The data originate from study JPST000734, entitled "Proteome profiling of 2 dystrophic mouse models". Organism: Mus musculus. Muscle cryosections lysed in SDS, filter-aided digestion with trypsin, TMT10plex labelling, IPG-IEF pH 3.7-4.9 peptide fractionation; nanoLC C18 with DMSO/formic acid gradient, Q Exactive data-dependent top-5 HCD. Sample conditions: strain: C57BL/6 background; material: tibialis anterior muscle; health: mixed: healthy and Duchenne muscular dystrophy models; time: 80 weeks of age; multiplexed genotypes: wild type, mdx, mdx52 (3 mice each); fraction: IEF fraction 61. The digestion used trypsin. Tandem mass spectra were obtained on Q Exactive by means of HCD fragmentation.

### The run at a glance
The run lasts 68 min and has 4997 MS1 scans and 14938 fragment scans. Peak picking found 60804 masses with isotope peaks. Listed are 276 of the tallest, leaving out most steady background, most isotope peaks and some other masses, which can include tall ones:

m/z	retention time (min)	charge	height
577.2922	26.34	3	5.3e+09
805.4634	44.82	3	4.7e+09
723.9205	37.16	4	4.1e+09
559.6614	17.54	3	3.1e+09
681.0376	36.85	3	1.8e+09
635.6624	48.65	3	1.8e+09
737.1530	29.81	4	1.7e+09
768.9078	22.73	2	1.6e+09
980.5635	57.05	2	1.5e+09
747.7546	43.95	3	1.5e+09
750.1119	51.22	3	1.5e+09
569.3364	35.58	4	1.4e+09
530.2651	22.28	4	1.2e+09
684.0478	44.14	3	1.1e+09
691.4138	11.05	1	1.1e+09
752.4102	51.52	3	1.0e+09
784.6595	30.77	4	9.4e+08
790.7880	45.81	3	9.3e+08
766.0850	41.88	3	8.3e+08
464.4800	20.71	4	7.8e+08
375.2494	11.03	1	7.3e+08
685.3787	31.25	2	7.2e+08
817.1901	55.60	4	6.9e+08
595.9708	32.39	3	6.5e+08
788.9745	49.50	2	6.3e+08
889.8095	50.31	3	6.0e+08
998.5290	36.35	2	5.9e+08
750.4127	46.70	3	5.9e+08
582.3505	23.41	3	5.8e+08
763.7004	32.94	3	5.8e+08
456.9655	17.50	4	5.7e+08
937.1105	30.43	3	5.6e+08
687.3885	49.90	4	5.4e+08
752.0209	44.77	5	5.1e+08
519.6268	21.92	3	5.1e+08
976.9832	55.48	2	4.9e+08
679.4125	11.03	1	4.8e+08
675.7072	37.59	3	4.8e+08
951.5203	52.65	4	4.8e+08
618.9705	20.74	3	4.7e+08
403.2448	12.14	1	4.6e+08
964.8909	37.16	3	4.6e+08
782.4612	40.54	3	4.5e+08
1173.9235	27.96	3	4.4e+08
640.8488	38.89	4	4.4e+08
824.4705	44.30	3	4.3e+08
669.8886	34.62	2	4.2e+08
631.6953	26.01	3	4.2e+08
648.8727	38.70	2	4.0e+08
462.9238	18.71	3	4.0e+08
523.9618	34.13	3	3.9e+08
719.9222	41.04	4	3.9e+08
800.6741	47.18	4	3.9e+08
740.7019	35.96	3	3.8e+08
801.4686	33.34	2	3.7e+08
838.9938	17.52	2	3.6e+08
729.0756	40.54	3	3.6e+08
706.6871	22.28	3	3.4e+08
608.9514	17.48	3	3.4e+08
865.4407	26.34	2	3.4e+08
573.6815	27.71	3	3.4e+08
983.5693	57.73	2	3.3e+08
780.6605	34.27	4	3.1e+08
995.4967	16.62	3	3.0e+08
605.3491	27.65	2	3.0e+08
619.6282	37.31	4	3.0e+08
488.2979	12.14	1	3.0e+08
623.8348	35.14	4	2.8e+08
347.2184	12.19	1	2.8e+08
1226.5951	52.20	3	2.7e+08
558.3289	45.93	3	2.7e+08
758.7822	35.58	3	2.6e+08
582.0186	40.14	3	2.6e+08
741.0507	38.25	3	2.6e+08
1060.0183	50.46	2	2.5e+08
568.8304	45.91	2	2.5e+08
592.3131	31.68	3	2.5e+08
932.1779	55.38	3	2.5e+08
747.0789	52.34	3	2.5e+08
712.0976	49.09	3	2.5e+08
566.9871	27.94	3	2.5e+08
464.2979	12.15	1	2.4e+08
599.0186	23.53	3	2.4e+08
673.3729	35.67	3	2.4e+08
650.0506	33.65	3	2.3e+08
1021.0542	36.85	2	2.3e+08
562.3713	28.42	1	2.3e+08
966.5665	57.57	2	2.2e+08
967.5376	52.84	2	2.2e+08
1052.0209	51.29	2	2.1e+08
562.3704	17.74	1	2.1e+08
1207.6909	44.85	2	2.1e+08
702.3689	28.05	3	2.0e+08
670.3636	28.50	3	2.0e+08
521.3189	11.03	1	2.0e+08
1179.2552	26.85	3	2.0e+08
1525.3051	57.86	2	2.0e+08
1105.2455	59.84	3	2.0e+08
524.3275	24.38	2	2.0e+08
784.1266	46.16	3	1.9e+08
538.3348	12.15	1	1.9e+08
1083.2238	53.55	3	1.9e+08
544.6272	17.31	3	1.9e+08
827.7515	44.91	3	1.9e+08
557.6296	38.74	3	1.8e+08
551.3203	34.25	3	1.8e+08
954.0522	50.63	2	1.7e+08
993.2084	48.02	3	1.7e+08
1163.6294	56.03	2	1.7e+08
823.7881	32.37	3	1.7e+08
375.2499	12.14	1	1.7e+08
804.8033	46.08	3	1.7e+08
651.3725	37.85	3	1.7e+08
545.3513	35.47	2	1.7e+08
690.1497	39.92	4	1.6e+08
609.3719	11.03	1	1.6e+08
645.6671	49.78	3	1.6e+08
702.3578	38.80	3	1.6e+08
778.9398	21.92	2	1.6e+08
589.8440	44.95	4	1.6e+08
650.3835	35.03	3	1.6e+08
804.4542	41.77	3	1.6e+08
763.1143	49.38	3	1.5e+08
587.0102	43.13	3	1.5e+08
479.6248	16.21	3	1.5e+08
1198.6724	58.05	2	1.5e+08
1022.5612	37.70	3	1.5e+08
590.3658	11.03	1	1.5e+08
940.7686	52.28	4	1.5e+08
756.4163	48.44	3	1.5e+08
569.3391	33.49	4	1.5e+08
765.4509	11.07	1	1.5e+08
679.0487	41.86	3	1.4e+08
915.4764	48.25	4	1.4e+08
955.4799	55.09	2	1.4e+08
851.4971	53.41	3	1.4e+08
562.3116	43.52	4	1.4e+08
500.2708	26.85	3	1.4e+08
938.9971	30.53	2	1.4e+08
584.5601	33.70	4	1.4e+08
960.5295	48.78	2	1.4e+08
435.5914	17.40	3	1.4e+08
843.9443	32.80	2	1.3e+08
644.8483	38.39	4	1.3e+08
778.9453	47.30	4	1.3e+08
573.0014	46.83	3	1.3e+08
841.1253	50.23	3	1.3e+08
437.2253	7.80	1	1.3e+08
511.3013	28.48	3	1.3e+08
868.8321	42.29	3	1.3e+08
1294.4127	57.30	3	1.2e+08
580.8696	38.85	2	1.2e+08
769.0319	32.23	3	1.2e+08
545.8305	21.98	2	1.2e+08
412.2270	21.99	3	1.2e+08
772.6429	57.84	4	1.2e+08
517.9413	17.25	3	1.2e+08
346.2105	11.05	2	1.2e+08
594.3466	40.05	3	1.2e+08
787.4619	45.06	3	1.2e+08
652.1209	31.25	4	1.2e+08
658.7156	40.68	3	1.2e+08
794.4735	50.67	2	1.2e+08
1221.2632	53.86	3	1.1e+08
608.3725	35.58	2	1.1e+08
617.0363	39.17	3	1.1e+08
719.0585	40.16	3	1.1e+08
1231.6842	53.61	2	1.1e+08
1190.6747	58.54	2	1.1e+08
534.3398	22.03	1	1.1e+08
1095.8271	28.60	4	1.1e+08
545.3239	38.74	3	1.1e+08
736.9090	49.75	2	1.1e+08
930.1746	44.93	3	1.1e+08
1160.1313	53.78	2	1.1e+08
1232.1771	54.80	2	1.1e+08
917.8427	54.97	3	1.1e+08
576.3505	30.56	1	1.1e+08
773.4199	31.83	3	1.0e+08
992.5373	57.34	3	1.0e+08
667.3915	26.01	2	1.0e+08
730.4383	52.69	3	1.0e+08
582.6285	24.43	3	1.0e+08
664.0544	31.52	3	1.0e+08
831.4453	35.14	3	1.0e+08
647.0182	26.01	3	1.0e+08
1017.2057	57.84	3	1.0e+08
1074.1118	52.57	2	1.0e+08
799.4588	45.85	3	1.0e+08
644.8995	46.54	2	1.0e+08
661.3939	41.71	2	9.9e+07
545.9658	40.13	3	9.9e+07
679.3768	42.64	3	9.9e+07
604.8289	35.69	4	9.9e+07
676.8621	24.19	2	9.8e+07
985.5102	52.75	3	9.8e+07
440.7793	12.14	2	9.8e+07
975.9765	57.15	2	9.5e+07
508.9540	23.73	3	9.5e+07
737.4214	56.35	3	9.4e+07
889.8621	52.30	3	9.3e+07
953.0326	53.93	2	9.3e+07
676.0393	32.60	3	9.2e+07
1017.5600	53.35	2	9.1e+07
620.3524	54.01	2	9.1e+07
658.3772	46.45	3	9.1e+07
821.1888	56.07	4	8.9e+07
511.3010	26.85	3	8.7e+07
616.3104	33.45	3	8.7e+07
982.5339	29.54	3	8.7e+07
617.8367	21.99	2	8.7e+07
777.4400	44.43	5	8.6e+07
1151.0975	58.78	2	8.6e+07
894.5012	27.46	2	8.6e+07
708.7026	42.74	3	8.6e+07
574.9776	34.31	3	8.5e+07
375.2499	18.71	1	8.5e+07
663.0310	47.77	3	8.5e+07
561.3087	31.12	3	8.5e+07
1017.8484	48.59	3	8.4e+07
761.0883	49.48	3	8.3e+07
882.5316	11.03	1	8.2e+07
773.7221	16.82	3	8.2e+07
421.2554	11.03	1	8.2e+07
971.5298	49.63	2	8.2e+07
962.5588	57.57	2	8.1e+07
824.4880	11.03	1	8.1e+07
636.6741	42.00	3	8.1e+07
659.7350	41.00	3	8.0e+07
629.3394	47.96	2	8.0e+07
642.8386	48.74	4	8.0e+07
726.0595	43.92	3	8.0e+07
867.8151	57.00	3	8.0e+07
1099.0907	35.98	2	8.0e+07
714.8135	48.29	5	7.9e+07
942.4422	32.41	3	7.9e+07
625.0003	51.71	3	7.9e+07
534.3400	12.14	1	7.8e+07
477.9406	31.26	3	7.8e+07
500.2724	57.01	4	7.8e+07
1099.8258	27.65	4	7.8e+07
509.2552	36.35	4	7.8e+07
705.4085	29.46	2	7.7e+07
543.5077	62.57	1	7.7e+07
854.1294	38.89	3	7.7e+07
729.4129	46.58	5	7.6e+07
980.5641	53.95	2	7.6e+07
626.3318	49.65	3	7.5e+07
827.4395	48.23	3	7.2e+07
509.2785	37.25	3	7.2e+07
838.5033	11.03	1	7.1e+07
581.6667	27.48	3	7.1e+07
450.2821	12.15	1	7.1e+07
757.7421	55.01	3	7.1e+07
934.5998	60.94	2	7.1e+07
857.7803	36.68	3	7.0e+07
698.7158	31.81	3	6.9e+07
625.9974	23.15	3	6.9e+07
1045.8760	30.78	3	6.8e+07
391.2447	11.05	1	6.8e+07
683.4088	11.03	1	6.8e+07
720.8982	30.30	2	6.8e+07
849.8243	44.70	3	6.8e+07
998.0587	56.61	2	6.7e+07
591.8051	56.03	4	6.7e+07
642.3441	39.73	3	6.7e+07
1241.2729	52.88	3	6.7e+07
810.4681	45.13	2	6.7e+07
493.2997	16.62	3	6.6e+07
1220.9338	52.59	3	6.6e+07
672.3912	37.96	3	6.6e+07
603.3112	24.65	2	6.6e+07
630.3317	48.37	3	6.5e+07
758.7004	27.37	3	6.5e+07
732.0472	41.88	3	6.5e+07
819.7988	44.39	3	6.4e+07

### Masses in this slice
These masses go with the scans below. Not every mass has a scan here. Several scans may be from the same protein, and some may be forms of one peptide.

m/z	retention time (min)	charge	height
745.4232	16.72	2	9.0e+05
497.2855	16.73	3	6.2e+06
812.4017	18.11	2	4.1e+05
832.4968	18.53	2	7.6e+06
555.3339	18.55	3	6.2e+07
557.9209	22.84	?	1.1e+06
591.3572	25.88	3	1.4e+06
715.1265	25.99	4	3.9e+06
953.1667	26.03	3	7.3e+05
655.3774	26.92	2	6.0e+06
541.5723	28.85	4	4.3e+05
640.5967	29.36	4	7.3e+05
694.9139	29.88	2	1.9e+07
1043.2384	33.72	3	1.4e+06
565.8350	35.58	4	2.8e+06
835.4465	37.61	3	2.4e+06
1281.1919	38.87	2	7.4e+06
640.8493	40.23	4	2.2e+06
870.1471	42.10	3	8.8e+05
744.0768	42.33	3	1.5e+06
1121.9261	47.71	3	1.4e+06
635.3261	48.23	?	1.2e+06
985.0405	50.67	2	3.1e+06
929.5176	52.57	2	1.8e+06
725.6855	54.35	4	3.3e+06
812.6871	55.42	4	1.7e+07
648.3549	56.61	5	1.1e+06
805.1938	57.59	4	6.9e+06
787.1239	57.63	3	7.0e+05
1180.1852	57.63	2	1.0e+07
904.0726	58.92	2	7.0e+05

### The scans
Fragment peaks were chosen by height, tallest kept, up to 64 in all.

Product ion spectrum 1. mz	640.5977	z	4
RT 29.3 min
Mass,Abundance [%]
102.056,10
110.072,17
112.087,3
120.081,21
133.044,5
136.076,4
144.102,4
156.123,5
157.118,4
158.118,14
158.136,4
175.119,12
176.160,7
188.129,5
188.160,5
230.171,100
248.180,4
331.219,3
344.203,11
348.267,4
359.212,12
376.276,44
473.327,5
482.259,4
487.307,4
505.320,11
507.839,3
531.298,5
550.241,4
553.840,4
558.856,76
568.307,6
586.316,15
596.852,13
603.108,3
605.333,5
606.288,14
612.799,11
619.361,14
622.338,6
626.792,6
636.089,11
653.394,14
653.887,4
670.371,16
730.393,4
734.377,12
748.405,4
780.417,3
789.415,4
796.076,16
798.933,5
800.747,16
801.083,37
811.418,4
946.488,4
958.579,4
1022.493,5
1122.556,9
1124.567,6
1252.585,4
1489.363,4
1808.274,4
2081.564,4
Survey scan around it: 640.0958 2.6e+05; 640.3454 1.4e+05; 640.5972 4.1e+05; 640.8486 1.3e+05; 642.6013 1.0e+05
Ions assigned: E immonium = 102.056; R-NH3 immonium = 112.087; F immonium = 120.081; C(cam) immonium = 133.044; whole tag = 230.171; a1 = 331.219; b4(2+) = 344.203; b1 = 359.212; y1 = 376.276; b6(2+) = 482.259; y2-H2O = 487.307; y2 = 505.320; b3 = 531.298; y6(2+) = 596.852; y3 = 619.361; b8(2+) = 626.792; y7(2+) = 653.394; b4-NH3 = 670.371; y4-H2O = 730.393; y4 = 748.405; y9-NH3(2+) = 789.415; b6-NH3 = 946.488; b8 = 1252.585
ID: [TMT6plex]-ETARFEC[Carbamidomethyl]EISK[TMT6plex]ENEK[TMT6plex] picked at isotope +2 (confident)
Source protein: Titin (Ttn, A2ASS6)

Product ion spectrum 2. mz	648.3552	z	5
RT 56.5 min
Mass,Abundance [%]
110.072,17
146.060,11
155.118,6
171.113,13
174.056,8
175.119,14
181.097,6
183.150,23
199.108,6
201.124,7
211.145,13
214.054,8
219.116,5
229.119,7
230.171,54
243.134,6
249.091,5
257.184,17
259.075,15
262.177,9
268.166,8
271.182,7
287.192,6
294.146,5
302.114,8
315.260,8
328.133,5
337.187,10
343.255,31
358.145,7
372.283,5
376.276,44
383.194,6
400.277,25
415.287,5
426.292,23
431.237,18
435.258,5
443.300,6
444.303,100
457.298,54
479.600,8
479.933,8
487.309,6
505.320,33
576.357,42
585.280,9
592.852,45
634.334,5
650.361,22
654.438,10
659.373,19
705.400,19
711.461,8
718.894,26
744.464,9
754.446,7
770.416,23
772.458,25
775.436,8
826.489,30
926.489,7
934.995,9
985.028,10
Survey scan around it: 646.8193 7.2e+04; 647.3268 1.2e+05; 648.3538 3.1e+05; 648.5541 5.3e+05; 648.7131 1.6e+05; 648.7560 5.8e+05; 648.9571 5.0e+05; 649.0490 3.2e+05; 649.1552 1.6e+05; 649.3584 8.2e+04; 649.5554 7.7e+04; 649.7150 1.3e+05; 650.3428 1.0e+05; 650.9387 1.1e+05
Ions assigned: H immonium = 110.072; internal IG = 171.113; y1 = 175.119; internal TP-H2O = 181.097; internal PI-CO = 183.150; internal TP = 199.108; internal VE-CO = 201.124; internal PI = 211.145; internal VE = 229.119; whole tag = 230.171; internal LE = 243.134; internal TM[Oxidation] = 249.091; internal PIG = 268.166; a1 = 315.260; y6(2+) = 337.187; b1 = 343.255; internal PIGD = 383.194; internal GK[TMT6plex] = 415.287; b2-H2O = 426.292; y4 = 431.237; b2 = 444.303; y11(3+) = 479.600; y11(3+) isotope = 479.933; y9(2+) = 592.852; y10(2+) = 650.361; b4 = 654.438; b5 = 711.461; y11(2+) = 718.894; y7 = 770.416; y12(2+) = 775.436; b6 = 826.489; y14-NH3(2+) = 926.489; y14(2+) = 934.995
ID: [TMT6plex]-LTPIGDPTM[Oxidation]VVEW[Trp->Kynurenin]LHDGK[TMT6plex]PLEAANR (likely) / [TMT6plex]-LTPIGDP[Oxidation]TMVVEW[Trp->Kynurenin]LHDGK[TMT6plex]PLEAANR (unlikely)
Too few site-determining ions to place the modification firmly.
Source protein: Titin (Ttn, A2ASS6)

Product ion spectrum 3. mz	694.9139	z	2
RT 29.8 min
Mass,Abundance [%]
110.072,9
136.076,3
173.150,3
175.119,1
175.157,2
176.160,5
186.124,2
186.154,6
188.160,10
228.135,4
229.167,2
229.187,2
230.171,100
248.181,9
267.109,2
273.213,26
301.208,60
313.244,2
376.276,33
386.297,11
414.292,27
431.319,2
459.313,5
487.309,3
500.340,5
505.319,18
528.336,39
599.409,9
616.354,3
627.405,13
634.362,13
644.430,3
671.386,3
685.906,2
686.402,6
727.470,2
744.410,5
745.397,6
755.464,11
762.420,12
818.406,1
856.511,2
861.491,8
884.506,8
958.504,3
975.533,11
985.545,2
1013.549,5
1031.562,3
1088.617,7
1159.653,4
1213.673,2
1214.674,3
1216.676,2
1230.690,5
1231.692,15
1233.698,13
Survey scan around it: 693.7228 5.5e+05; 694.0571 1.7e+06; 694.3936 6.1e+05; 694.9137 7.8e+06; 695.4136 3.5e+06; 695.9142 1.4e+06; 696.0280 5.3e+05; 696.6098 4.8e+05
Ions assigned: internal IN = 228.135; whole tag = 230.171; a1 = 273.213; b1 = 301.208; y1 = 376.276; a2 = 386.297; b2 = 414.292; y2-H2O = 487.309; a3 = 500.340; y2 = 505.319; b3 = 528.336; a4 = 599.409; y3-H2O = 616.354; b4 = 627.405; y3 = 634.362; prec-H2O(2+) = 685.906; prec-NH3(2+) = 686.402; a5 = 727.470; y4-H2O = 744.410; y4-NH3 = 745.397; b5 = 755.464; y4 = 762.420; a6 = 856.511; y5 = 861.491; b6 = 884.506; y6-NH3 = 958.504; y6 = 975.533; b7 = 1013.549; y7 = 1088.617
ID: [TMT6plex]-AINVQEEK[TMT6plex] (confident)
Source protein: Spectrin alpha chain, non-erythrocytic 1 (Sptan1, P16546)

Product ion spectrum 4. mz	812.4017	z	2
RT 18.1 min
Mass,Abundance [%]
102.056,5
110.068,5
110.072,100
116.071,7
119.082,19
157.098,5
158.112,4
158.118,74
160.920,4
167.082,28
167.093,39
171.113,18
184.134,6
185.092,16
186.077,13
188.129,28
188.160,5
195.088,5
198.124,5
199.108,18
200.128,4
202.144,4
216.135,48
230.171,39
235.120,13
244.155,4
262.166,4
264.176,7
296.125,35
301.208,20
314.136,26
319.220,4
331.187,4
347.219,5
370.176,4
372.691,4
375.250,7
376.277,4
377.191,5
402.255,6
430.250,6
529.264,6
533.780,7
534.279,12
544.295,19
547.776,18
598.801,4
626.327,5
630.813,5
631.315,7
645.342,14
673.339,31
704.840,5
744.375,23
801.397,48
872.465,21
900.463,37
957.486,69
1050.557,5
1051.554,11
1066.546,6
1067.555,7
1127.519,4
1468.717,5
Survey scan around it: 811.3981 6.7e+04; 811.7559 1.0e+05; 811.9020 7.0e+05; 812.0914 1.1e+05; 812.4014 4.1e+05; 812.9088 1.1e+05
Ions assigned: y1-H2O = 102.056; H immonium = 110.072; internal GV = 157.098; internal PS-H2O = 167.082; internal GH-CO = 167.093; internal PS = 185.092; internal GH = 195.088; y2-H2O = 199.108; whole tag = 230.171; internal HP = 235.120; internal PSE-H2O = 296.125; b1 = 301.208; internal PSE = 314.136; a2 = 402.255; b2 = 430.250; b3 = 544.295; b9(2+) = 547.776; b11-H2O(2+) = 630.813; b11-H2O(2+) isotope = 631.315; a4 = 645.342; b4 = 673.339; b5 = 744.375; b6 = 801.397; a7 = 872.465; b7 = 900.463; b8 = 957.486
ID: [TMT6plex]-AENEAGVGHPSEPT (probable)
Source protein: Titin (Ttn, A2ASS6)

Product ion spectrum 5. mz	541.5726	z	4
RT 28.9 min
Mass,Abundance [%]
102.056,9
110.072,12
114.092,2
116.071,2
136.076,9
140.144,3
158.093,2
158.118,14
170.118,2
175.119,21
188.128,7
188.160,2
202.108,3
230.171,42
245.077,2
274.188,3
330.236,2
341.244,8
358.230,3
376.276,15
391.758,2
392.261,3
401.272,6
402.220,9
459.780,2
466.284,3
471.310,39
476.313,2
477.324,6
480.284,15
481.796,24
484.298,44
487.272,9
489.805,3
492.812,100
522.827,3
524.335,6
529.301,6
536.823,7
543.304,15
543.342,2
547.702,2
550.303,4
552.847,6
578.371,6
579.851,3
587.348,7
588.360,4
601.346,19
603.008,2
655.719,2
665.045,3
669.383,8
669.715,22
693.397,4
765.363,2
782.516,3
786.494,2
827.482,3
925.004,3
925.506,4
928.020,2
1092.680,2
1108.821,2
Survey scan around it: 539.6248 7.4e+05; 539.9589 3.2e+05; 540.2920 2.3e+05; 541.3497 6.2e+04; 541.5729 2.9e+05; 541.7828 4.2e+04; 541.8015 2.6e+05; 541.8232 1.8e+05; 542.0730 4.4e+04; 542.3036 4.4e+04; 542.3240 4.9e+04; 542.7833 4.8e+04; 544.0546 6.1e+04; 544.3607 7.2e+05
Ions assigned: E immonium = 102.056; whole tag = 230.171; y1 = 376.276; b2 = 402.220; y2 = 477.324; b5(2+) = 480.284; y6(2+) = 481.796; b10(3+) = 529.301; b6(2+) = 536.823; y3 = 578.371; b7(2+) = 601.346; y4 = 693.397
ID: [TMT6plex]-GDEAK[TMT6plex]LEIRDTTK[TMT6plex] (confident)
Source protein: Titin (Ttn, A2ASS6)

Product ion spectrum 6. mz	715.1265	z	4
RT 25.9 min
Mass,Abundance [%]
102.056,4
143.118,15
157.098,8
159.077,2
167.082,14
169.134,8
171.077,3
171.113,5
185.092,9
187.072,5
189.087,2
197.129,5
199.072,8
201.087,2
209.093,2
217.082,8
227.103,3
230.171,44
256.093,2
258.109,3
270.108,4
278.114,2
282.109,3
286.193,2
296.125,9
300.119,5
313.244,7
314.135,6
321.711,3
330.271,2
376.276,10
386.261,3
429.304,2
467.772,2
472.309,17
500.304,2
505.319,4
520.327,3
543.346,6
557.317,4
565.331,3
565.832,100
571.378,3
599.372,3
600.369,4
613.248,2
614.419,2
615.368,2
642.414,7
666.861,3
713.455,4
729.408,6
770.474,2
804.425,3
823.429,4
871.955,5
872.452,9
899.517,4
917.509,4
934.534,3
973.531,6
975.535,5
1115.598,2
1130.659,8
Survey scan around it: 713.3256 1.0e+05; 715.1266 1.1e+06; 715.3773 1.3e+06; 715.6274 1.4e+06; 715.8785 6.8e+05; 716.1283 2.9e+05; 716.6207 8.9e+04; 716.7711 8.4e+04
Ions assigned: E immonium = 102.056; a2 = 143.118; internal PS-CO = 157.098; internal GE-CO = 159.077; internal PS-H2O = 167.082; internal PV-CO = 169.134; b2 = 171.113; internal PS = 185.092; internal GE = 187.072; internal ES-CO = 189.087; internal PV = 197.129; internal ES-H2O = 199.072; internal EP-H2O = 209.093; internal ES = 217.082; internal EP = 227.103; whole tag = 230.171; internal AGE = 258.109; internal PSD-H2O = 282.109; internal SEP-H2O = 296.125; internal PSD = 300.119; internal SEP = 314.135; b4(2+) = 321.711; y1 = 376.276; internal K[TMT6plex]A = 429.304; y5(2+) = 467.772; internal NK[TMT6plex] = 472.309; y2 = 505.319; internal NK[TMT6plex]A = 543.346; y7-NH3(2+) = 557.317; y7(2+) = 565.832; internal VNK[TMT6plex] = 571.378; internal NK[TMT6plex]AG = 600.369; internal PSEPSD = 613.248; a4 = 614.419; internal K[TMT6plex]AGE = 615.368; b4 = 642.414; y9(2+) = 666.861; b5 = 713.455; b6 = 770.474; y4-NH3 = 804.425; y12(2+) = 823.429; y13(2+) = 871.955; y13(2+) isotope = 872.452; b7 = 899.517; y5-NH3 = 917.509; y5 = 934.534; b9 = 1115.598; y7 = 1130.659
ID: AVNK[TMT6plex]AGESEPSEPSDPVLC[Carbamidomethyl]REK[TMT6plex] (confident)
Source protein: Titin (Ttn, A2ASS6)

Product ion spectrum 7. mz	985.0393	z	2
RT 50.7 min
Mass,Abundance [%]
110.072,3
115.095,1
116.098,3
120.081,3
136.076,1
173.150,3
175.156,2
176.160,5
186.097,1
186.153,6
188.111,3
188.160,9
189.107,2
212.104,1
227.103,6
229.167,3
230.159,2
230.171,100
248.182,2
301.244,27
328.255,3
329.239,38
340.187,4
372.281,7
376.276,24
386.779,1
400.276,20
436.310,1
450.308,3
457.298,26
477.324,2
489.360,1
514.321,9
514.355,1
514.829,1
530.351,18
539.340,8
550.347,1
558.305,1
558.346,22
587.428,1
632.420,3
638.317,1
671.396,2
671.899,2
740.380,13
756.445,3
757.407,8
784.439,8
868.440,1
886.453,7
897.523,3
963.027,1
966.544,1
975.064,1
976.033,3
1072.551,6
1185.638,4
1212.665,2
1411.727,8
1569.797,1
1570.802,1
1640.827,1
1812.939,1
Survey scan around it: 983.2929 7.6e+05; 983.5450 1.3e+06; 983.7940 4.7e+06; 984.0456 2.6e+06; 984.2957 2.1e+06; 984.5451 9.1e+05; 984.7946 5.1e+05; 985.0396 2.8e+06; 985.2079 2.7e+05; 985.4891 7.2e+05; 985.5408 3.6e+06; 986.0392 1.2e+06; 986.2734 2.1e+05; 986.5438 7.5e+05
Ions assigned: Y immonium = 136.076; internal PE = 227.103; whole tag = 230.171; a1 = 301.244; b1 = 329.239; internal PEL = 340.187; a2 = 372.281; y1 = 376.276; b2 = 400.276; b3 = 457.298; a4 = 530.351; y2 = 539.340; b4 = 558.346; y3-NH3 = 740.380; a6 = 756.445; y3 = 757.407; b6 = 784.439; y4-H2O = 868.440; y4 = 886.453; b7 = 897.523; b8-H2O = 966.544; prec-H2O(2+) = 976.033; y6 = 1072.551; y7 = 1185.638; b10 = 1212.665; y9 = 1411.727; y11 = 1569.797; y11 isotope = 1570.802; y12 = 1640.827
ID: [TMT6plex]-VAGTPELSVEW[Dioxidation]YK[TMT6plex] (probable)
Source protein: Titin (Ttn, A2ASS6)

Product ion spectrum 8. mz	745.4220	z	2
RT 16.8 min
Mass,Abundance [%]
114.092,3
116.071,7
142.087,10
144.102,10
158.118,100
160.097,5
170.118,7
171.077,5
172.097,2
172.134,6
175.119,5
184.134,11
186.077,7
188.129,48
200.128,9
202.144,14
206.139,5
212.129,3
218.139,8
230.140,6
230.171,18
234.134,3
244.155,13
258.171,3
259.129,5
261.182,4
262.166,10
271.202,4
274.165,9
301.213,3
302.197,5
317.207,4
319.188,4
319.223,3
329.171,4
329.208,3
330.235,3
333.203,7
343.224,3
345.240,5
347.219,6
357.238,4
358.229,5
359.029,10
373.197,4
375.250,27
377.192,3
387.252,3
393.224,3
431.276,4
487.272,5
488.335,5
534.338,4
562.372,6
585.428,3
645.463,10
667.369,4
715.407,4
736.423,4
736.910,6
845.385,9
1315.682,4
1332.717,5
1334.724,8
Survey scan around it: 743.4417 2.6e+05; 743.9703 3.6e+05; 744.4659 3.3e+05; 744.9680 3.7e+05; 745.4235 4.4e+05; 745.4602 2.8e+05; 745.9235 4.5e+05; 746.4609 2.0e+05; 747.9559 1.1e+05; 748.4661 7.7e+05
Ions assigned: y1 = 175.119; whole tag = 230.171; a1 = 330.235; b1 = 358.229; b2 = 487.272; y3 = 645.463; prec-H2O(2+) = 736.423; prec-NH3(2+) = 736.910; b5 = 845.385
ID: [TMT6plex]-QEENDK[TMT6plex]LR (probable)
Source protein: Spectrin alpha chain, non-erythrocytic 1 (Sptan1, P16546)

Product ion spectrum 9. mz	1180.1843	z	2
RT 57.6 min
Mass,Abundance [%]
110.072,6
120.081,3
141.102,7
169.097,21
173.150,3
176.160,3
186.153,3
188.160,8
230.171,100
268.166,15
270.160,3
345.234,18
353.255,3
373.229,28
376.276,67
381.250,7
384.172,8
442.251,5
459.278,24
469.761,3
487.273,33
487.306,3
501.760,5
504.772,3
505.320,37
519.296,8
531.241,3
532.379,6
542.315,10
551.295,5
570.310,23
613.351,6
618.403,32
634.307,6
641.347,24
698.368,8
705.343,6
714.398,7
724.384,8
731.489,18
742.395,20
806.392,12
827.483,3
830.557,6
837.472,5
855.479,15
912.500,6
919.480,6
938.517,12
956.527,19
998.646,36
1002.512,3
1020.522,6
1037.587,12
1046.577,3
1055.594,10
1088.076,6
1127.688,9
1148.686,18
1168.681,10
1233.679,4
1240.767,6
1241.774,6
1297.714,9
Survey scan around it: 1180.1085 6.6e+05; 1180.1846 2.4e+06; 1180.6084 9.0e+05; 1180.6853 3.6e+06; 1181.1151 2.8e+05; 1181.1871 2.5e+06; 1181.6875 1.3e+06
Ions assigned: internal PA-CO = 141.102; internal PA = 169.097; whole tag = 230.171; internal PAV = 268.166; a1 = 345.234; b1 = 373.229; y1 = 376.276; internal PAVI = 381.250; a2 = 459.278; b2 = 487.273; y2-H2O = 487.306; y2 = 505.320; b3-CH4SO = 570.310; y3 = 618.403; b3 = 634.307; b4-CH4SO = 641.347; b4 = 705.343; y4 = 731.489; b5-CH4SO = 742.395; b5 = 806.392; y5 = 830.557; b6-CH4SO = 855.479; b6 = 919.480; b7-CH4SO = 956.527; y7 = 998.646; b7-H2O = 1002.512; b7 = 1020.522; b8-CH4SO = 1055.594; y8 = 1127.688; b9-CH4SO = 1168.681; y9 = 1240.767; y9 isotope = 1241.774; b10-CH4SO = 1297.714
ID: [TMT6plex]-E[Methyl]NM[Oxidation]ATLTVLEPAVIIEK[TMT6plex] (probable)
Source protein: Titin (Ttn, A2ASS6)

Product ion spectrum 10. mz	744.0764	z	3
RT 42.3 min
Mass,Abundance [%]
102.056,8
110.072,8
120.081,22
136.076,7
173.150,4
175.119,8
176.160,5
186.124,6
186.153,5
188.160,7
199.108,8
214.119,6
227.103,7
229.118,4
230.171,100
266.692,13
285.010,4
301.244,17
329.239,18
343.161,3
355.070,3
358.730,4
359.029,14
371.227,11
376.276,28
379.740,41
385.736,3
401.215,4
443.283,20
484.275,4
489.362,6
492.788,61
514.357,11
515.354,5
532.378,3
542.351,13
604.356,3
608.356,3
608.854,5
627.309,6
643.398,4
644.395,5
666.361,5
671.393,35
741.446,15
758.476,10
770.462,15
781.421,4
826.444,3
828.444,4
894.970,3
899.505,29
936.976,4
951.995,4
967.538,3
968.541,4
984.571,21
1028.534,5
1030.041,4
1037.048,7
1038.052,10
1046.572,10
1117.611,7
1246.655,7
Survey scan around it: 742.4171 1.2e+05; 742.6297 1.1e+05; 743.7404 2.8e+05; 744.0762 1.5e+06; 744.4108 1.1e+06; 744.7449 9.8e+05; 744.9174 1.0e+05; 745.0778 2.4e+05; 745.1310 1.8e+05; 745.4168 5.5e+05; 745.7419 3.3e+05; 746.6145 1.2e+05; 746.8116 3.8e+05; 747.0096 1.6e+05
Ions assigned: E immonium = 102.056; F immonium = 120.081; internal NV-CO = 186.124; internal EP-CO = 199.108; internal NV = 214.119; internal EP = 227.103; internal VE = 229.118; whole tag = 230.171; y2(2+) = 266.692; a1 = 301.244; b1 = 329.239; internal NVE = 343.161; y4-NH3(2+) = 371.227; y1 = 376.276; y4(2+) = 379.740; b2 = 443.283; y6-NH3(2+) = 484.275; y6(2+) = 492.788; a3 = 514.357; y2-NH3 = 515.354; y2 = 532.378; b3 = 542.351; a4 = 643.398; y3-NH3 = 644.395; y9(2+) = 666.361; b4 = 671.393; y4-NH3 = 741.446; y4 = 758.476; b5 = 770.462; b6 = 899.505; y6-NH3 = 967.538; y6 = 984.571; b7 = 1046.572; b8 = 1117.611; b9 = 1246.655
ID: [TMT6plex]-VNVEVEFAEPEPERK[TMT6plex] (confident)
Source protein: Titin (Ttn, A2ASS6)

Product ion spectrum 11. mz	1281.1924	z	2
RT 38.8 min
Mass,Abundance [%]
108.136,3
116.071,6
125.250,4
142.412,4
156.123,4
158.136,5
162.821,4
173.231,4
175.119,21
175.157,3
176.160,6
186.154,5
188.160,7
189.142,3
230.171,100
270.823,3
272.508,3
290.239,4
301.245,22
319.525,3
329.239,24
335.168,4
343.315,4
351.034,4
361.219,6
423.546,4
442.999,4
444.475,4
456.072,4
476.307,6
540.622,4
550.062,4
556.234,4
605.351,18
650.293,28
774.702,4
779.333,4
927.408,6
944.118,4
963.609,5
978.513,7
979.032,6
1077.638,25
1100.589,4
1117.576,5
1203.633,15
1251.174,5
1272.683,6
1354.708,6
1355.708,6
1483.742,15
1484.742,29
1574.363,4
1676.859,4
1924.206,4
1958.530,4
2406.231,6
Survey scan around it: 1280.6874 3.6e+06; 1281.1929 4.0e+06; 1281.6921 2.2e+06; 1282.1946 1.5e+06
Ions assigned: y1 = 175.119; whole tag = 230.171; a1 = 301.245; b1 = 329.239; y3 = 361.219; b2 = 476.307; b3 = 605.351; y5 = 650.293; y6 = 779.333; y12(2+) = 978.513; b5 = 1077.638; b12(2+) = 1100.589; y9 = 1354.708; y9 isotope = 1355.708; y10 = 1483.742; y10 isotope = 1484.742
ID: [TMT6plex]-VFEK[TMT6plex]DEAK[TMT6plex]FEC[Carbamidomethyl]EVSR picked at isotope +1 (confident)
Source protein: Titin (Ttn, A2ASS6)

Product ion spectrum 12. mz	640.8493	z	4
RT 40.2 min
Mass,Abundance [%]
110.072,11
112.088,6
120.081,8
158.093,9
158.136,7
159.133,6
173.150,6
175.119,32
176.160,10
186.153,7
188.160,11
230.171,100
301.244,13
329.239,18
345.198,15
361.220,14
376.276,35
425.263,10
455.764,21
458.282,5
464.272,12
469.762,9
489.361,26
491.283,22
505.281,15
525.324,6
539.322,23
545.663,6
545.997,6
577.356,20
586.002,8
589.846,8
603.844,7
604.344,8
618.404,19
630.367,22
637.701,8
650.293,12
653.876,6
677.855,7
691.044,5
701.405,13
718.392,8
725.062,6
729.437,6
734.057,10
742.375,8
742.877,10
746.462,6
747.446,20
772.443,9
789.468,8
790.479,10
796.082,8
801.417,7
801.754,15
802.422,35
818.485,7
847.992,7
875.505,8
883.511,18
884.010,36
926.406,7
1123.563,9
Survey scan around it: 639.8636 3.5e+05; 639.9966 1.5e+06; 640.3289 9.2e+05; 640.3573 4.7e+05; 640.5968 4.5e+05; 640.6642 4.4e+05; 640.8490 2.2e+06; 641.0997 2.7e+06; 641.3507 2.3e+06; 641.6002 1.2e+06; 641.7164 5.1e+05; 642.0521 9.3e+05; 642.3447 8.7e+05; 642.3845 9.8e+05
Ions assigned: R-NH3 immonium = 112.088; F immonium = 120.081; y1-NH3 = 158.093; y1 = 175.119; whole tag = 230.171; a1 = 301.244; b1 = 329.239; y3 = 361.220; b5(2+) = 539.322; b8(3+) = 545.663; b8(3+) isotope = 545.997; a3 = 577.356; b6(2+) = 603.844; b6(2+) isotope = 604.344; b10(3+) = 637.701; y5 = 650.293; y9(2+) = 677.855; b11(3+) = 691.044; b12(3+) = 734.057; y10(2+) = 742.375; y10(2+) isotope = 742.877; y7 = 926.406
ID: [TMT6plex]-VFEK[TMT6plex]DEAK[TMT6plex]FEC[Carbamidomethyl]EVSR (confident)
Source protein: Titin (Ttn, A2ASS6)

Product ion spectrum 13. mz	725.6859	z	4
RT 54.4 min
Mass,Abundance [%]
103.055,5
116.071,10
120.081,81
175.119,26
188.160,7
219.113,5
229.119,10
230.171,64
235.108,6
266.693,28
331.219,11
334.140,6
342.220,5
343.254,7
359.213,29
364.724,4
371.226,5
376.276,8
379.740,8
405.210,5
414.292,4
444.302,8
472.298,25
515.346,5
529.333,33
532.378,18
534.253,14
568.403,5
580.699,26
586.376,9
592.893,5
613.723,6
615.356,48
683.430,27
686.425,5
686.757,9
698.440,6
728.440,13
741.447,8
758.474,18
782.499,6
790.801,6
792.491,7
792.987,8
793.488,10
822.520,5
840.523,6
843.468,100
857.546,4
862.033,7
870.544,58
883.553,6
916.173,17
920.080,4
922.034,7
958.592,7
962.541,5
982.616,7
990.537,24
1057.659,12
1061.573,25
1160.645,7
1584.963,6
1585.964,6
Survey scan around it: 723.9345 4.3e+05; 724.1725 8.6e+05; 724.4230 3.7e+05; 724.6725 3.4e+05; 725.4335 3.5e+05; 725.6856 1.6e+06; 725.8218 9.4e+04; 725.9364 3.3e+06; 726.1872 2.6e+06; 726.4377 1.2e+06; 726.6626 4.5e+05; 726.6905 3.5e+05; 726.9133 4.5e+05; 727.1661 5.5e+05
Ions assigned: F immonium = 120.081; y1 = 175.119; internal FA = 219.113; internal LD = 229.119; whole tag = 230.171; y2(2+) = 266.693; internal DFA = 334.140; b1 = 359.213; y4-NH3(2+) = 371.226; y4(2+) = 379.740; a2 = 444.302; b2 = 472.298; y2-NH3 = 515.346; y7(2+) = 529.333; y2 = 532.378; internal PLK[TMT6plex] = 568.403; y11(3+) = 580.699; internal LK[TMT6plex]D = 586.376; y12(3+) = 613.723; b3 = 615.356; internal PLK[TMT6plex]D = 683.430; y14(3+) = 686.425; y14(3+) isotope = 686.757; b4 = 728.440; y4-NH3 = 741.447; y4 = 758.474; internal PLK[TMT6plex]DV = 782.499; y5-NH3 = 840.523; b5 = 843.468; y5 = 857.546; y11-NH3(2+) = 862.033; y11(2+) = 870.544; internal PLK[TMT6plex]DVT = 883.553; y12(2+) = 920.080; b12(2+) = 922.034; y6 = 958.592; a6 = 962.541; b6 = 990.537; y7 = 1057.659; b7 = 1061.573; b8 = 1160.645
ID: [TMT6plex]-EIE[Methyl]LDFAVPLK[TMT6plex]DVTVPEK[TMT6plex]R (probable)
Source protein: Titin (Ttn, A2ASS6)

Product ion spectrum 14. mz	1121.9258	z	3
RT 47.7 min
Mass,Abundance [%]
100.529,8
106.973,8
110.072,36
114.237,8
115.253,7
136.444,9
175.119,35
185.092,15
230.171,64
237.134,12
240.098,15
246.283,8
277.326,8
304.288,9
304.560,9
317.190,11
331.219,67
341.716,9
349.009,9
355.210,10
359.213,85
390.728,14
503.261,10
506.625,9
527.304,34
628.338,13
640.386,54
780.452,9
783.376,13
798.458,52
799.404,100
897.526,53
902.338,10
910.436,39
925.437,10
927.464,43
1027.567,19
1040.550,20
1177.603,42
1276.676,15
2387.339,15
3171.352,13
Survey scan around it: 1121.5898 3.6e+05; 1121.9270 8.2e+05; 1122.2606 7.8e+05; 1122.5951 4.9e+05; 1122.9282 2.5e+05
Ions assigned: H immonium = 110.072; y1 = 175.119; whole tag = 230.171; internal VH = 237.134; a1 = 331.219; b1 = 359.213; y4 = 503.261; b3 = 527.304; b4 = 640.386; b6-H2O = 780.452; b6 = 798.458; y7 = 799.404; b7 = 897.526; y8-NH3 = 910.436; y8 = 927.464; y9 = 1040.550; y10 = 1177.603; y11 = 1276.676
ID: [TMT6plex]-EPAISAVEQTAQ[Deamidated]RTTTTAVHIQPAQEQAR picked at isotope +1 (likely) / [TMT6plex]-EPAISAVEQTAQRTTTTAVHIQPAQEQAR picked at isotope +2 (unlikely) / [TMT6plex]-EPAISAVEQ[Deamidated]TAQRTTTTAVHIQPAQEQAR picked at isotope +1 (unlikely)
Deamidation and a 13C precursor both add about 1 Da.
Source protein: Titin (Ttn, A2ASS6)

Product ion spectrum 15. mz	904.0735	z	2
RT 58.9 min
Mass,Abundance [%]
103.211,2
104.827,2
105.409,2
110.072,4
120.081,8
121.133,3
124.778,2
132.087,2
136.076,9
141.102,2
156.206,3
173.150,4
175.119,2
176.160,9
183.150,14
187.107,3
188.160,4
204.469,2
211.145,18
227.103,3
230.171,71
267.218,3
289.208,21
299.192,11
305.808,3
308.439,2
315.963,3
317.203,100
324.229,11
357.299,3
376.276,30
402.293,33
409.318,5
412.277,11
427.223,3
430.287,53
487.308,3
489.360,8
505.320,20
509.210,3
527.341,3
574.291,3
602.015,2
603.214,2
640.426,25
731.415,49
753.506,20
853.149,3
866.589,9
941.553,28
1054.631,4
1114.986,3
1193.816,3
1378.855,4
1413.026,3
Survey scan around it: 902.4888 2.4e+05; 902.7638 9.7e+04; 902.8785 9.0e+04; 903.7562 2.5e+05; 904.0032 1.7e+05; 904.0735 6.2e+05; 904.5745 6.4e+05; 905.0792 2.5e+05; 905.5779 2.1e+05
Ions assigned: internal IP-CO = 183.150; internal IP = 211.145; internal PE = 227.103; whole tag = 230.171; a1 = 289.208; b1 = 317.203; internal IPL = 324.229; y1 = 376.276; a2 = 402.293; b2-H2O = 412.277; b2 = 430.287; y2-H2O = 487.308; y2 = 505.320; b3 = 527.341; b4 = 640.426; y4 = 731.415; b5 = 753.506; b6 = 866.589; y6 = 941.553; y7 = 1054.631
ID: [TMT6plex]-SIPLLLPLPEEK[TMT6plex] (confident)
Source protein: Titin (Ttn, A2ASS6)

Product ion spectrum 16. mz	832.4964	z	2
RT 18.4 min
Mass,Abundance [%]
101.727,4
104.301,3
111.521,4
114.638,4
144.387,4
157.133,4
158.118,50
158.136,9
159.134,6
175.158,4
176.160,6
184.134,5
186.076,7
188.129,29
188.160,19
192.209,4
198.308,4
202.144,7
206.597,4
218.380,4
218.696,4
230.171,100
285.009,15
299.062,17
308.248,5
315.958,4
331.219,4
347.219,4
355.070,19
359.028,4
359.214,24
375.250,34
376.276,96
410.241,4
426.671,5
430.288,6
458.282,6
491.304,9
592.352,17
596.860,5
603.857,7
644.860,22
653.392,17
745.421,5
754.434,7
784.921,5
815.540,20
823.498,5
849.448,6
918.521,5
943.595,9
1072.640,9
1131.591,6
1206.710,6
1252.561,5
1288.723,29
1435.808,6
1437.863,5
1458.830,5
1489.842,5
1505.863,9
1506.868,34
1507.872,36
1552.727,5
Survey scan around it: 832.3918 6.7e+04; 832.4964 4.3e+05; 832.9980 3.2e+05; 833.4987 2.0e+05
Ions assigned: whole tag = 230.171; a1 = 331.219; b1 = 359.214; y1 = 376.276; a2 = 430.288; b2 = 458.282; y2 = 491.304; y3 = 592.352; y6(2+) = 603.857; b7(2+) = 644.860; y7(2+) = 653.392; b3 = 815.540; prec-H2O(2+) = 823.498; y5 = 849.448; b4 = 943.595; b5 = 1072.640; y6 = 1206.710; b7 = 1288.723
ID: [TMT6plex]-EVK[TMT6plex]QETDK[TMT6plex] (confident)
Source protein: Titin (Ttn, A2ASS6)

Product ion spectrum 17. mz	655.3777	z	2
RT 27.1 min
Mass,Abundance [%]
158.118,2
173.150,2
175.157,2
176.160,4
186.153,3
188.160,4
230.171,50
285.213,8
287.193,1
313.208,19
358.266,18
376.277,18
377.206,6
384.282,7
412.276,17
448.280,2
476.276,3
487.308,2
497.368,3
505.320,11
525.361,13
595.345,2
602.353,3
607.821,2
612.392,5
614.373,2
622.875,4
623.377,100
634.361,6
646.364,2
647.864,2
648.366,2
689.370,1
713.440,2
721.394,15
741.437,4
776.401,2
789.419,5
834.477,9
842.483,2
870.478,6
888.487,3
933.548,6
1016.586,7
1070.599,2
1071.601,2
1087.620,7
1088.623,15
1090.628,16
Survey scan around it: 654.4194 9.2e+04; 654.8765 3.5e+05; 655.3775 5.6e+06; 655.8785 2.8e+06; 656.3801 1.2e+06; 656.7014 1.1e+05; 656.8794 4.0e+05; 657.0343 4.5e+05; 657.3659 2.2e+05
Ions assigned: whole tag = 230.171; y1-H2O = 358.266; y1 = 376.277; b1 = 377.206; b2-CH4SO = 412.276; a2 = 448.280; b2 = 476.276; y2-H2O = 487.308; y2 = 505.320; b3-CH4SO = 525.361; b4-CH4SO = 612.392; prec-CH4SO(2+) = 623.377; y3 = 634.361; y4 = 721.394; b5-CH4SO = 741.437; y5 = 834.477; b6-CH4SO = 870.478; y6 = 933.548
ID: [TMT6plex]-M[Oxidation]VISEEK[TMT6plex] (confident)
Source protein: Titin (Ttn, A2ASS6)

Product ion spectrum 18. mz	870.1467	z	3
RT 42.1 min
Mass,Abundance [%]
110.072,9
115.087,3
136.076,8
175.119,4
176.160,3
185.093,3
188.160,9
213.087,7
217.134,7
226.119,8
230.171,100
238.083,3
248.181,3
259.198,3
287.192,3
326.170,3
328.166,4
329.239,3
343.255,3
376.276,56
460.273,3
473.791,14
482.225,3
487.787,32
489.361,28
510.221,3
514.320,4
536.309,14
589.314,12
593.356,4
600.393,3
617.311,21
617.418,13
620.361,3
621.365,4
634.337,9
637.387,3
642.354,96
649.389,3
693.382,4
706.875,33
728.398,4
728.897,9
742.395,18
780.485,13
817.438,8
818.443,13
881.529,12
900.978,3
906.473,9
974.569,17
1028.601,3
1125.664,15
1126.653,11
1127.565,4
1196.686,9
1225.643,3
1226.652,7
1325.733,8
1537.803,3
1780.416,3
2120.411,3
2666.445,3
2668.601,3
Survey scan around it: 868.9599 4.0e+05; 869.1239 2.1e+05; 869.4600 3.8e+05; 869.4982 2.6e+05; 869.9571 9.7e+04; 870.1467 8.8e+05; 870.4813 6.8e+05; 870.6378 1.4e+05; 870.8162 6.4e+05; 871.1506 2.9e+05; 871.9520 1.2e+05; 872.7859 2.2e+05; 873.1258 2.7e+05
Ions assigned: Y immonium = 136.076; internal PD-CO = 185.093; internal PD = 213.087; whole tag = 230.171; a1 = 259.198; b1 = 287.192; y1 = 376.276; b6(2+) = 487.787; y2 = 489.361; internal PPDEA = 510.221; b7(2+) = 536.309; a5 = 589.314; y3-NH3 = 600.393; b5 = 617.311; y3 = 617.418; b9(2+) = 642.354; b10(2+) = 706.875; b11(2+) = 742.395; y4 = 780.485; y5 = 881.529; b14-NH3(2+) = 906.473; b6 = 974.569; y6 = 1028.601; y8 = 1196.686; y9 = 1325.733; y11 = 1537.803
ID: [TMT6plex]-GSGGEK[TMT6plex]PPDEAPFTYQLK[TMT6plex] (confident)
Source protein: Titin (Ttn, A2ASS6)

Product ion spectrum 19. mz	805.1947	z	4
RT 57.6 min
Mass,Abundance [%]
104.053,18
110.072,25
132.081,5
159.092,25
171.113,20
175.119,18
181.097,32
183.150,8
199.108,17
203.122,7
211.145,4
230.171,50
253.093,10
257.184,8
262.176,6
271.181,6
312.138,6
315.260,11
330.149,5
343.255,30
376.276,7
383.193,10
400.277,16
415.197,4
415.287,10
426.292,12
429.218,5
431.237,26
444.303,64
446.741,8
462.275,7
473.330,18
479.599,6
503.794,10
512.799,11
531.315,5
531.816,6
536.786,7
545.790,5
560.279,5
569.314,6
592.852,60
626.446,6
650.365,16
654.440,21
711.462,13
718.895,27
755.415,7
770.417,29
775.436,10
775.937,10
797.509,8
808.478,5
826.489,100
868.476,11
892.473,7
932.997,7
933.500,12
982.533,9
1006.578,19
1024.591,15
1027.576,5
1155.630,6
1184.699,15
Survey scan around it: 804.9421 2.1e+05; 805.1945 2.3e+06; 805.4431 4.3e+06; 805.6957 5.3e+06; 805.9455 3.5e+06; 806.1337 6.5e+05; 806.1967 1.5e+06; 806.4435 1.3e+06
Ions assigned: M immonium = 104.053; H immonium = 110.072; W immonium = 159.092; internal IG = 171.113; y1 = 175.119; internal TP-H2O = 181.097; internal PI-CO = 183.150; internal TP = 199.108; internal PI = 211.145; whole tag = 230.171; internal HD = 253.093; internal PTM-H2O = 312.138; a1 = 315.260; internal PTM = 330.149; b1 = 343.255; internal PIGD = 383.193; internal VEW = 415.197; internal GK[TMT6plex] = 415.287; b2-H2O = 426.292; internal PTMV = 429.218; y4 = 431.237; b2 = 444.303; y11(3+) = 479.599; y5 = 560.279; y9(2+) = 592.852; a4 = 626.446; y10(2+) = 650.365; b4 = 654.440; b5 = 711.462; y11(2+) = 718.895; y7 = 770.417; y12(2+) = 775.436; y12(2+) isotope = 775.937; b6-H2O = 808.478; b6 = 826.489; y13(2+) = 868.476; y14(2+) = 932.997; y14(2+) isotope = 933.500; y15(2+) = 982.533; b8-H2O = 1006.578; b8 = 1024.591; b9 = 1155.630; y9 = 1184.699
ID: [TMT6plex]-LTPIGDPTMVVEWLHDGK[TMT6plex]PLEAANR (confident)
Source protein: Titin (Ttn, A2ASS6)

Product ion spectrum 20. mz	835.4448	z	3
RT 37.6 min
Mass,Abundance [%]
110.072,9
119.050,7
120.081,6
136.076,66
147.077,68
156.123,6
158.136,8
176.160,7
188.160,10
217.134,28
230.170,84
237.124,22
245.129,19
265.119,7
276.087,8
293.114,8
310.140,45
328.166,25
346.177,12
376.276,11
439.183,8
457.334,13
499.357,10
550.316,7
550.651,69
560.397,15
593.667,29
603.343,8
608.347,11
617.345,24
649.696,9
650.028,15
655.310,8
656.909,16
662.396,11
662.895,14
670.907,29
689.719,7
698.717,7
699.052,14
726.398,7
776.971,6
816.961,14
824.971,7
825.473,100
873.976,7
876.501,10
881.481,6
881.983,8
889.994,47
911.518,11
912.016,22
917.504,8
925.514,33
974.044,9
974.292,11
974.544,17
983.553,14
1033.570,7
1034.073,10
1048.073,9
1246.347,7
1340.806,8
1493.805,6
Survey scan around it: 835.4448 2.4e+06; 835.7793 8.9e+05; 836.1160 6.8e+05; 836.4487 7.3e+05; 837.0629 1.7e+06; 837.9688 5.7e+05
Ions assigned: F immonium = 120.081; Y immonium = 136.076; y1 = 147.077; internal PF-CO = 217.134; whole tag = 230.170; internal TY-CO = 237.124; internal PF = 245.129; internal TY = 265.119; y2-NH3 = 293.114; y2 = 310.140; internal PFT-H2O = 328.166; internal PFT = 346.177; internal PPDE = 439.183; b2 = 499.357; y5 = 655.310; b9-NH3(2+) = 662.396; b9-NH3(2+) isotope = 662.895; b9(2+) = 670.907; b12-NH3(2+) = 816.961; b12(2+) = 825.473; b13-NH3(2+) = 881.481; b13-NH3(2+) isotope = 881.983; b13(2+) = 889.994; b14(2+) = 925.514; b15(2+) = 974.044; b15(2+) isotope = 974.544; b8 = 983.553; b9 = 1340.806
ID: [TMT6plex]-LRPGSGGEK[TMT6plex]PPDEAPFTYQ (confident)
Source protein: Titin (Ttn, A2ASS6)

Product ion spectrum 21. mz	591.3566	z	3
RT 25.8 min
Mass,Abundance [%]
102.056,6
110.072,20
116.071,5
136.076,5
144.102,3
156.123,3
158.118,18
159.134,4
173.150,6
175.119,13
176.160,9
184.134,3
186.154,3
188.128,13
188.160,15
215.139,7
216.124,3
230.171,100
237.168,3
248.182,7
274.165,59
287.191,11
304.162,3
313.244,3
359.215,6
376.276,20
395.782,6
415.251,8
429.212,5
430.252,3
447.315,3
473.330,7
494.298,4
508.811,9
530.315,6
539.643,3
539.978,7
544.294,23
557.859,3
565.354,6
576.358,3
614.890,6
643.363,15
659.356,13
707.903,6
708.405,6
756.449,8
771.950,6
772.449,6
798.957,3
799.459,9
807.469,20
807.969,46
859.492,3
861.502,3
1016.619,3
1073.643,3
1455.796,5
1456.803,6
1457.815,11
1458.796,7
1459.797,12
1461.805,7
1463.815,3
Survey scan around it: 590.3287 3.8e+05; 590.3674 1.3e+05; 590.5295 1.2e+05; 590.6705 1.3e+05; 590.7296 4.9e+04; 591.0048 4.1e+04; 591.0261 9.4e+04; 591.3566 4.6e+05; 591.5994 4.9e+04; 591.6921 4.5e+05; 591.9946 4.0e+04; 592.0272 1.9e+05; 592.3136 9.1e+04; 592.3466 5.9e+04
Ions assigned: E immonium = 102.056; whole tag = 230.171; b1 = 287.191; y1 = 376.276; b2 = 415.251; y5(2+) = 508.811; y3 = 530.315; b3 = 544.294; y6(2+) = 565.354; y7(2+) = 614.890; b4 = 643.363; y4 = 659.356; b5 = 756.449; y5 = 1016.619
ID: [TMT6plex]-GQEVIK[TMT6plex]ED[Dehydrated]GK[TMT6plex] (probable)
Source protein: Titin (Ttn, A2ASS6)

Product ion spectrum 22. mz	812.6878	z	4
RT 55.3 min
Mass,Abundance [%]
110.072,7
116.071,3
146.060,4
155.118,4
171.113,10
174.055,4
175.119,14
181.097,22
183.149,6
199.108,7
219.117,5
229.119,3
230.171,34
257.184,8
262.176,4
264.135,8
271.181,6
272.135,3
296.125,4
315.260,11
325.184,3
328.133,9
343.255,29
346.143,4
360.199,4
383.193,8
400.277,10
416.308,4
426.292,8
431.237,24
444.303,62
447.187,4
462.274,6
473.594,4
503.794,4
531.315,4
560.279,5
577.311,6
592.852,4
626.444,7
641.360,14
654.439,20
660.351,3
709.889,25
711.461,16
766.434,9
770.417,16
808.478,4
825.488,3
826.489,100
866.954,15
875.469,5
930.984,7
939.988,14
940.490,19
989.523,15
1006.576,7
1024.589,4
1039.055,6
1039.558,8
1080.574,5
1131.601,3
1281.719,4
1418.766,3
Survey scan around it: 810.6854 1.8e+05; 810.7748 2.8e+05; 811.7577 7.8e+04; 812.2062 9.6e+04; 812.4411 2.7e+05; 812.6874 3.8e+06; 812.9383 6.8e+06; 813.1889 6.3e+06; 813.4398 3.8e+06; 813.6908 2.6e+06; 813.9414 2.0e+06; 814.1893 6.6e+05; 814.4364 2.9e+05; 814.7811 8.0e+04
Ions assigned: none
ID: unassigned

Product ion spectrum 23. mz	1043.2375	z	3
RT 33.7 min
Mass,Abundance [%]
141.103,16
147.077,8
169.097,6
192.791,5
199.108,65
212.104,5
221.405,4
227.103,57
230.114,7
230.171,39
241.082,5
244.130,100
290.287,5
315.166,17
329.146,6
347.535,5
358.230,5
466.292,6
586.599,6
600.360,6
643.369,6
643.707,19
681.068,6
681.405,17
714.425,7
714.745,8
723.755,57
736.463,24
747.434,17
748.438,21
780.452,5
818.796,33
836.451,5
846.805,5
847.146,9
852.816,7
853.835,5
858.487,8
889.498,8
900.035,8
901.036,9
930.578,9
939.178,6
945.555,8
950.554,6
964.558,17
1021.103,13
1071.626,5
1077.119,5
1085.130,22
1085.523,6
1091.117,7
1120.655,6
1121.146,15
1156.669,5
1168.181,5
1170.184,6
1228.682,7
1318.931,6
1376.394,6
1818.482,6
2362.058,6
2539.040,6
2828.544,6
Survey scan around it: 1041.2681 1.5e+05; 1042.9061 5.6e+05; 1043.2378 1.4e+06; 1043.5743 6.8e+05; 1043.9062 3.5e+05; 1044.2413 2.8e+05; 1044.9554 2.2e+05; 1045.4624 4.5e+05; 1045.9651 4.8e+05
Ions assigned: y2-H2O = 227.103; whole tag = 230.171; b1 = 358.230; b8(2+) = 736.463; b11(2+) = 900.035; b5 = 930.578; b12(2+) = 964.558; b13(2+) = 1021.103; b14(2+) = 1085.130; b15(2+) = 1120.655; b16(2+) = 1170.184
ID: [TMT6plex]-QGASK[TMT6plex]PSK[TMT6plex]PTEEIQAVDTQEAPE (probable)
Source protein: Titin (Ttn, A2ASS6)

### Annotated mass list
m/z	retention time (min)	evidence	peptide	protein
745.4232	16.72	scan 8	[TMT6plex]-QEENDK[TMT6plex]LR	Sptan1
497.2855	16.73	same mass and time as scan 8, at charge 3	[TMT6plex]-QEENDK[TMT6plex]LR	Sptan1
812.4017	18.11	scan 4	[TMT6plex]-AENEAGVGHPSEPT	Ttn
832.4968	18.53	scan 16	[TMT6plex]-EVK[TMT6plex]QETDK[TMT6plex]	Ttn
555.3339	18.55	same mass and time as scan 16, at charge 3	[TMT6plex]-EVK[TMT6plex]QETDK[TMT6plex]	Ttn
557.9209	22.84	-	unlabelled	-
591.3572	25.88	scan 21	[TMT6plex]-GQEVIK[TMT6plex]ED[Dehydrated]GK[TMT6plex]	Ttn
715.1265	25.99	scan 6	AVNK[TMT6plex]AGESEPSEPSDPVLC[Carbamidomethyl]REK[TMT6plex]	Ttn
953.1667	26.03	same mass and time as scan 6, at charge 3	AVNK[TMT6plex]AGESEPSEPSDPVLC[Carbamidomethyl]REK[TMT6plex]	Ttn
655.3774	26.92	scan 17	[TMT6plex]-M[Oxidation]VISEEK[TMT6plex]	Ttn
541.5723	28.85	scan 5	[TMT6plex]-GDEAK[TMT6plex]LEIRDTTK[TMT6plex]	Ttn
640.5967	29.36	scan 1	[TMT6plex]-ETARFEC[Carbamidomethyl]EISK[TMT6plex]ENEK[TMT6plex] picked at isotope +2	Ttn
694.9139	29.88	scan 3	[TMT6plex]-AINVQEEK[TMT6plex]	Sptan1
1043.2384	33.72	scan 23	[TMT6plex]-QGASK[TMT6plex]PSK[TMT6plex]PTEEIQAVDTQEAPE	Ttn
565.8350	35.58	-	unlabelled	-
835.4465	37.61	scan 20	[TMT6plex]-LRPGSGGEK[TMT6plex]PPDEAPFTYQ	Ttn
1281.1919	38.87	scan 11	[TMT6plex]-VFEK[TMT6plex]DEAK[TMT6plex]FEC[Carbamidomethyl]EVSR picked at isotope +1	Ttn
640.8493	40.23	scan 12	[TMT6plex]-VFEK[TMT6plex]DEAK[TMT6plex]FEC[Carbamidomethyl]EVSR	Ttn
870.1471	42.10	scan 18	[TMT6plex]-GSGGEK[TMT6plex]PPDEAPFTYQLK[TMT6plex]	Ttn
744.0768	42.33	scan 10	[TMT6plex]-VNVEVEFAEPEPERK[TMT6plex]	Ttn
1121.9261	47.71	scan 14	[TMT6plex]-EPAISAVEQTAQ[Deamidated]RTTTTAVHIQPAQEQAR picked at isotope +1 (uncertain)	Ttn
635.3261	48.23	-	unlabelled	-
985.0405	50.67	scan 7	[TMT6plex]-VAGTPELSVEW[Dioxidation]YK[TMT6plex]	Ttn
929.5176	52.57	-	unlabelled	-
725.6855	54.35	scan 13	[TMT6plex]-EIE[Methyl]LDFAVPLK[TMT6plex]DVTVPEK[TMT6plex]R	Ttn
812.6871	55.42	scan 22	unlabelled	-
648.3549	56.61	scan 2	[TMT6plex]-LTPIGDPTM[Oxidation]VVEW[Trp->Kynurenin]LHDGK[TMT6plex]PLEAANR (site uncertain)	Ttn
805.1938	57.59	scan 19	[TMT6plex]-LTPIGDPTMVVEWLHDGK[TMT6plex]PLEAANR	Ttn
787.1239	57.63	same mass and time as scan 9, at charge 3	[TMT6plex]-E[Methyl]NM[Oxidation]ATLTVLEPAVIIEK[TMT6plex]	Ttn
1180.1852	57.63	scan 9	[TMT6plex]-E[Methyl]NM[Oxidation]ATLTVLEPAVIIEK[TMT6plex]	Ttn
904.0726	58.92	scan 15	[TMT6plex]-SIPLLLPLPEEK[TMT6plex]	Ttn

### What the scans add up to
- Scans 1, 2, 4, 5, 6, 7, 9, 10, 11, 12, 13, 14, 15, 16, 17, 18, 19, 20, 21 and 23: 18 peptides of Titin (Ttn, A2ASS6). These scans cover residues 414-421, 439-467, 1651-1665, 1732-1756, 4848-4857, 6581-6597, 6615-6627, 9395-9407, 9852-9863, 10126-10132, 12880-12900, 13272-13290, 13640-13654, 14178-14192, 15456-15478, 15848-15869 and 16049-16062 of its 35213 residues.
- Scans 3 and 8: 2 peptides of Spectrin alpha chain, non-erythrocytic 1 (Sptan1, P16546). These scans cover residues 1493-1500 and 2200-2207 of its 2472 residues.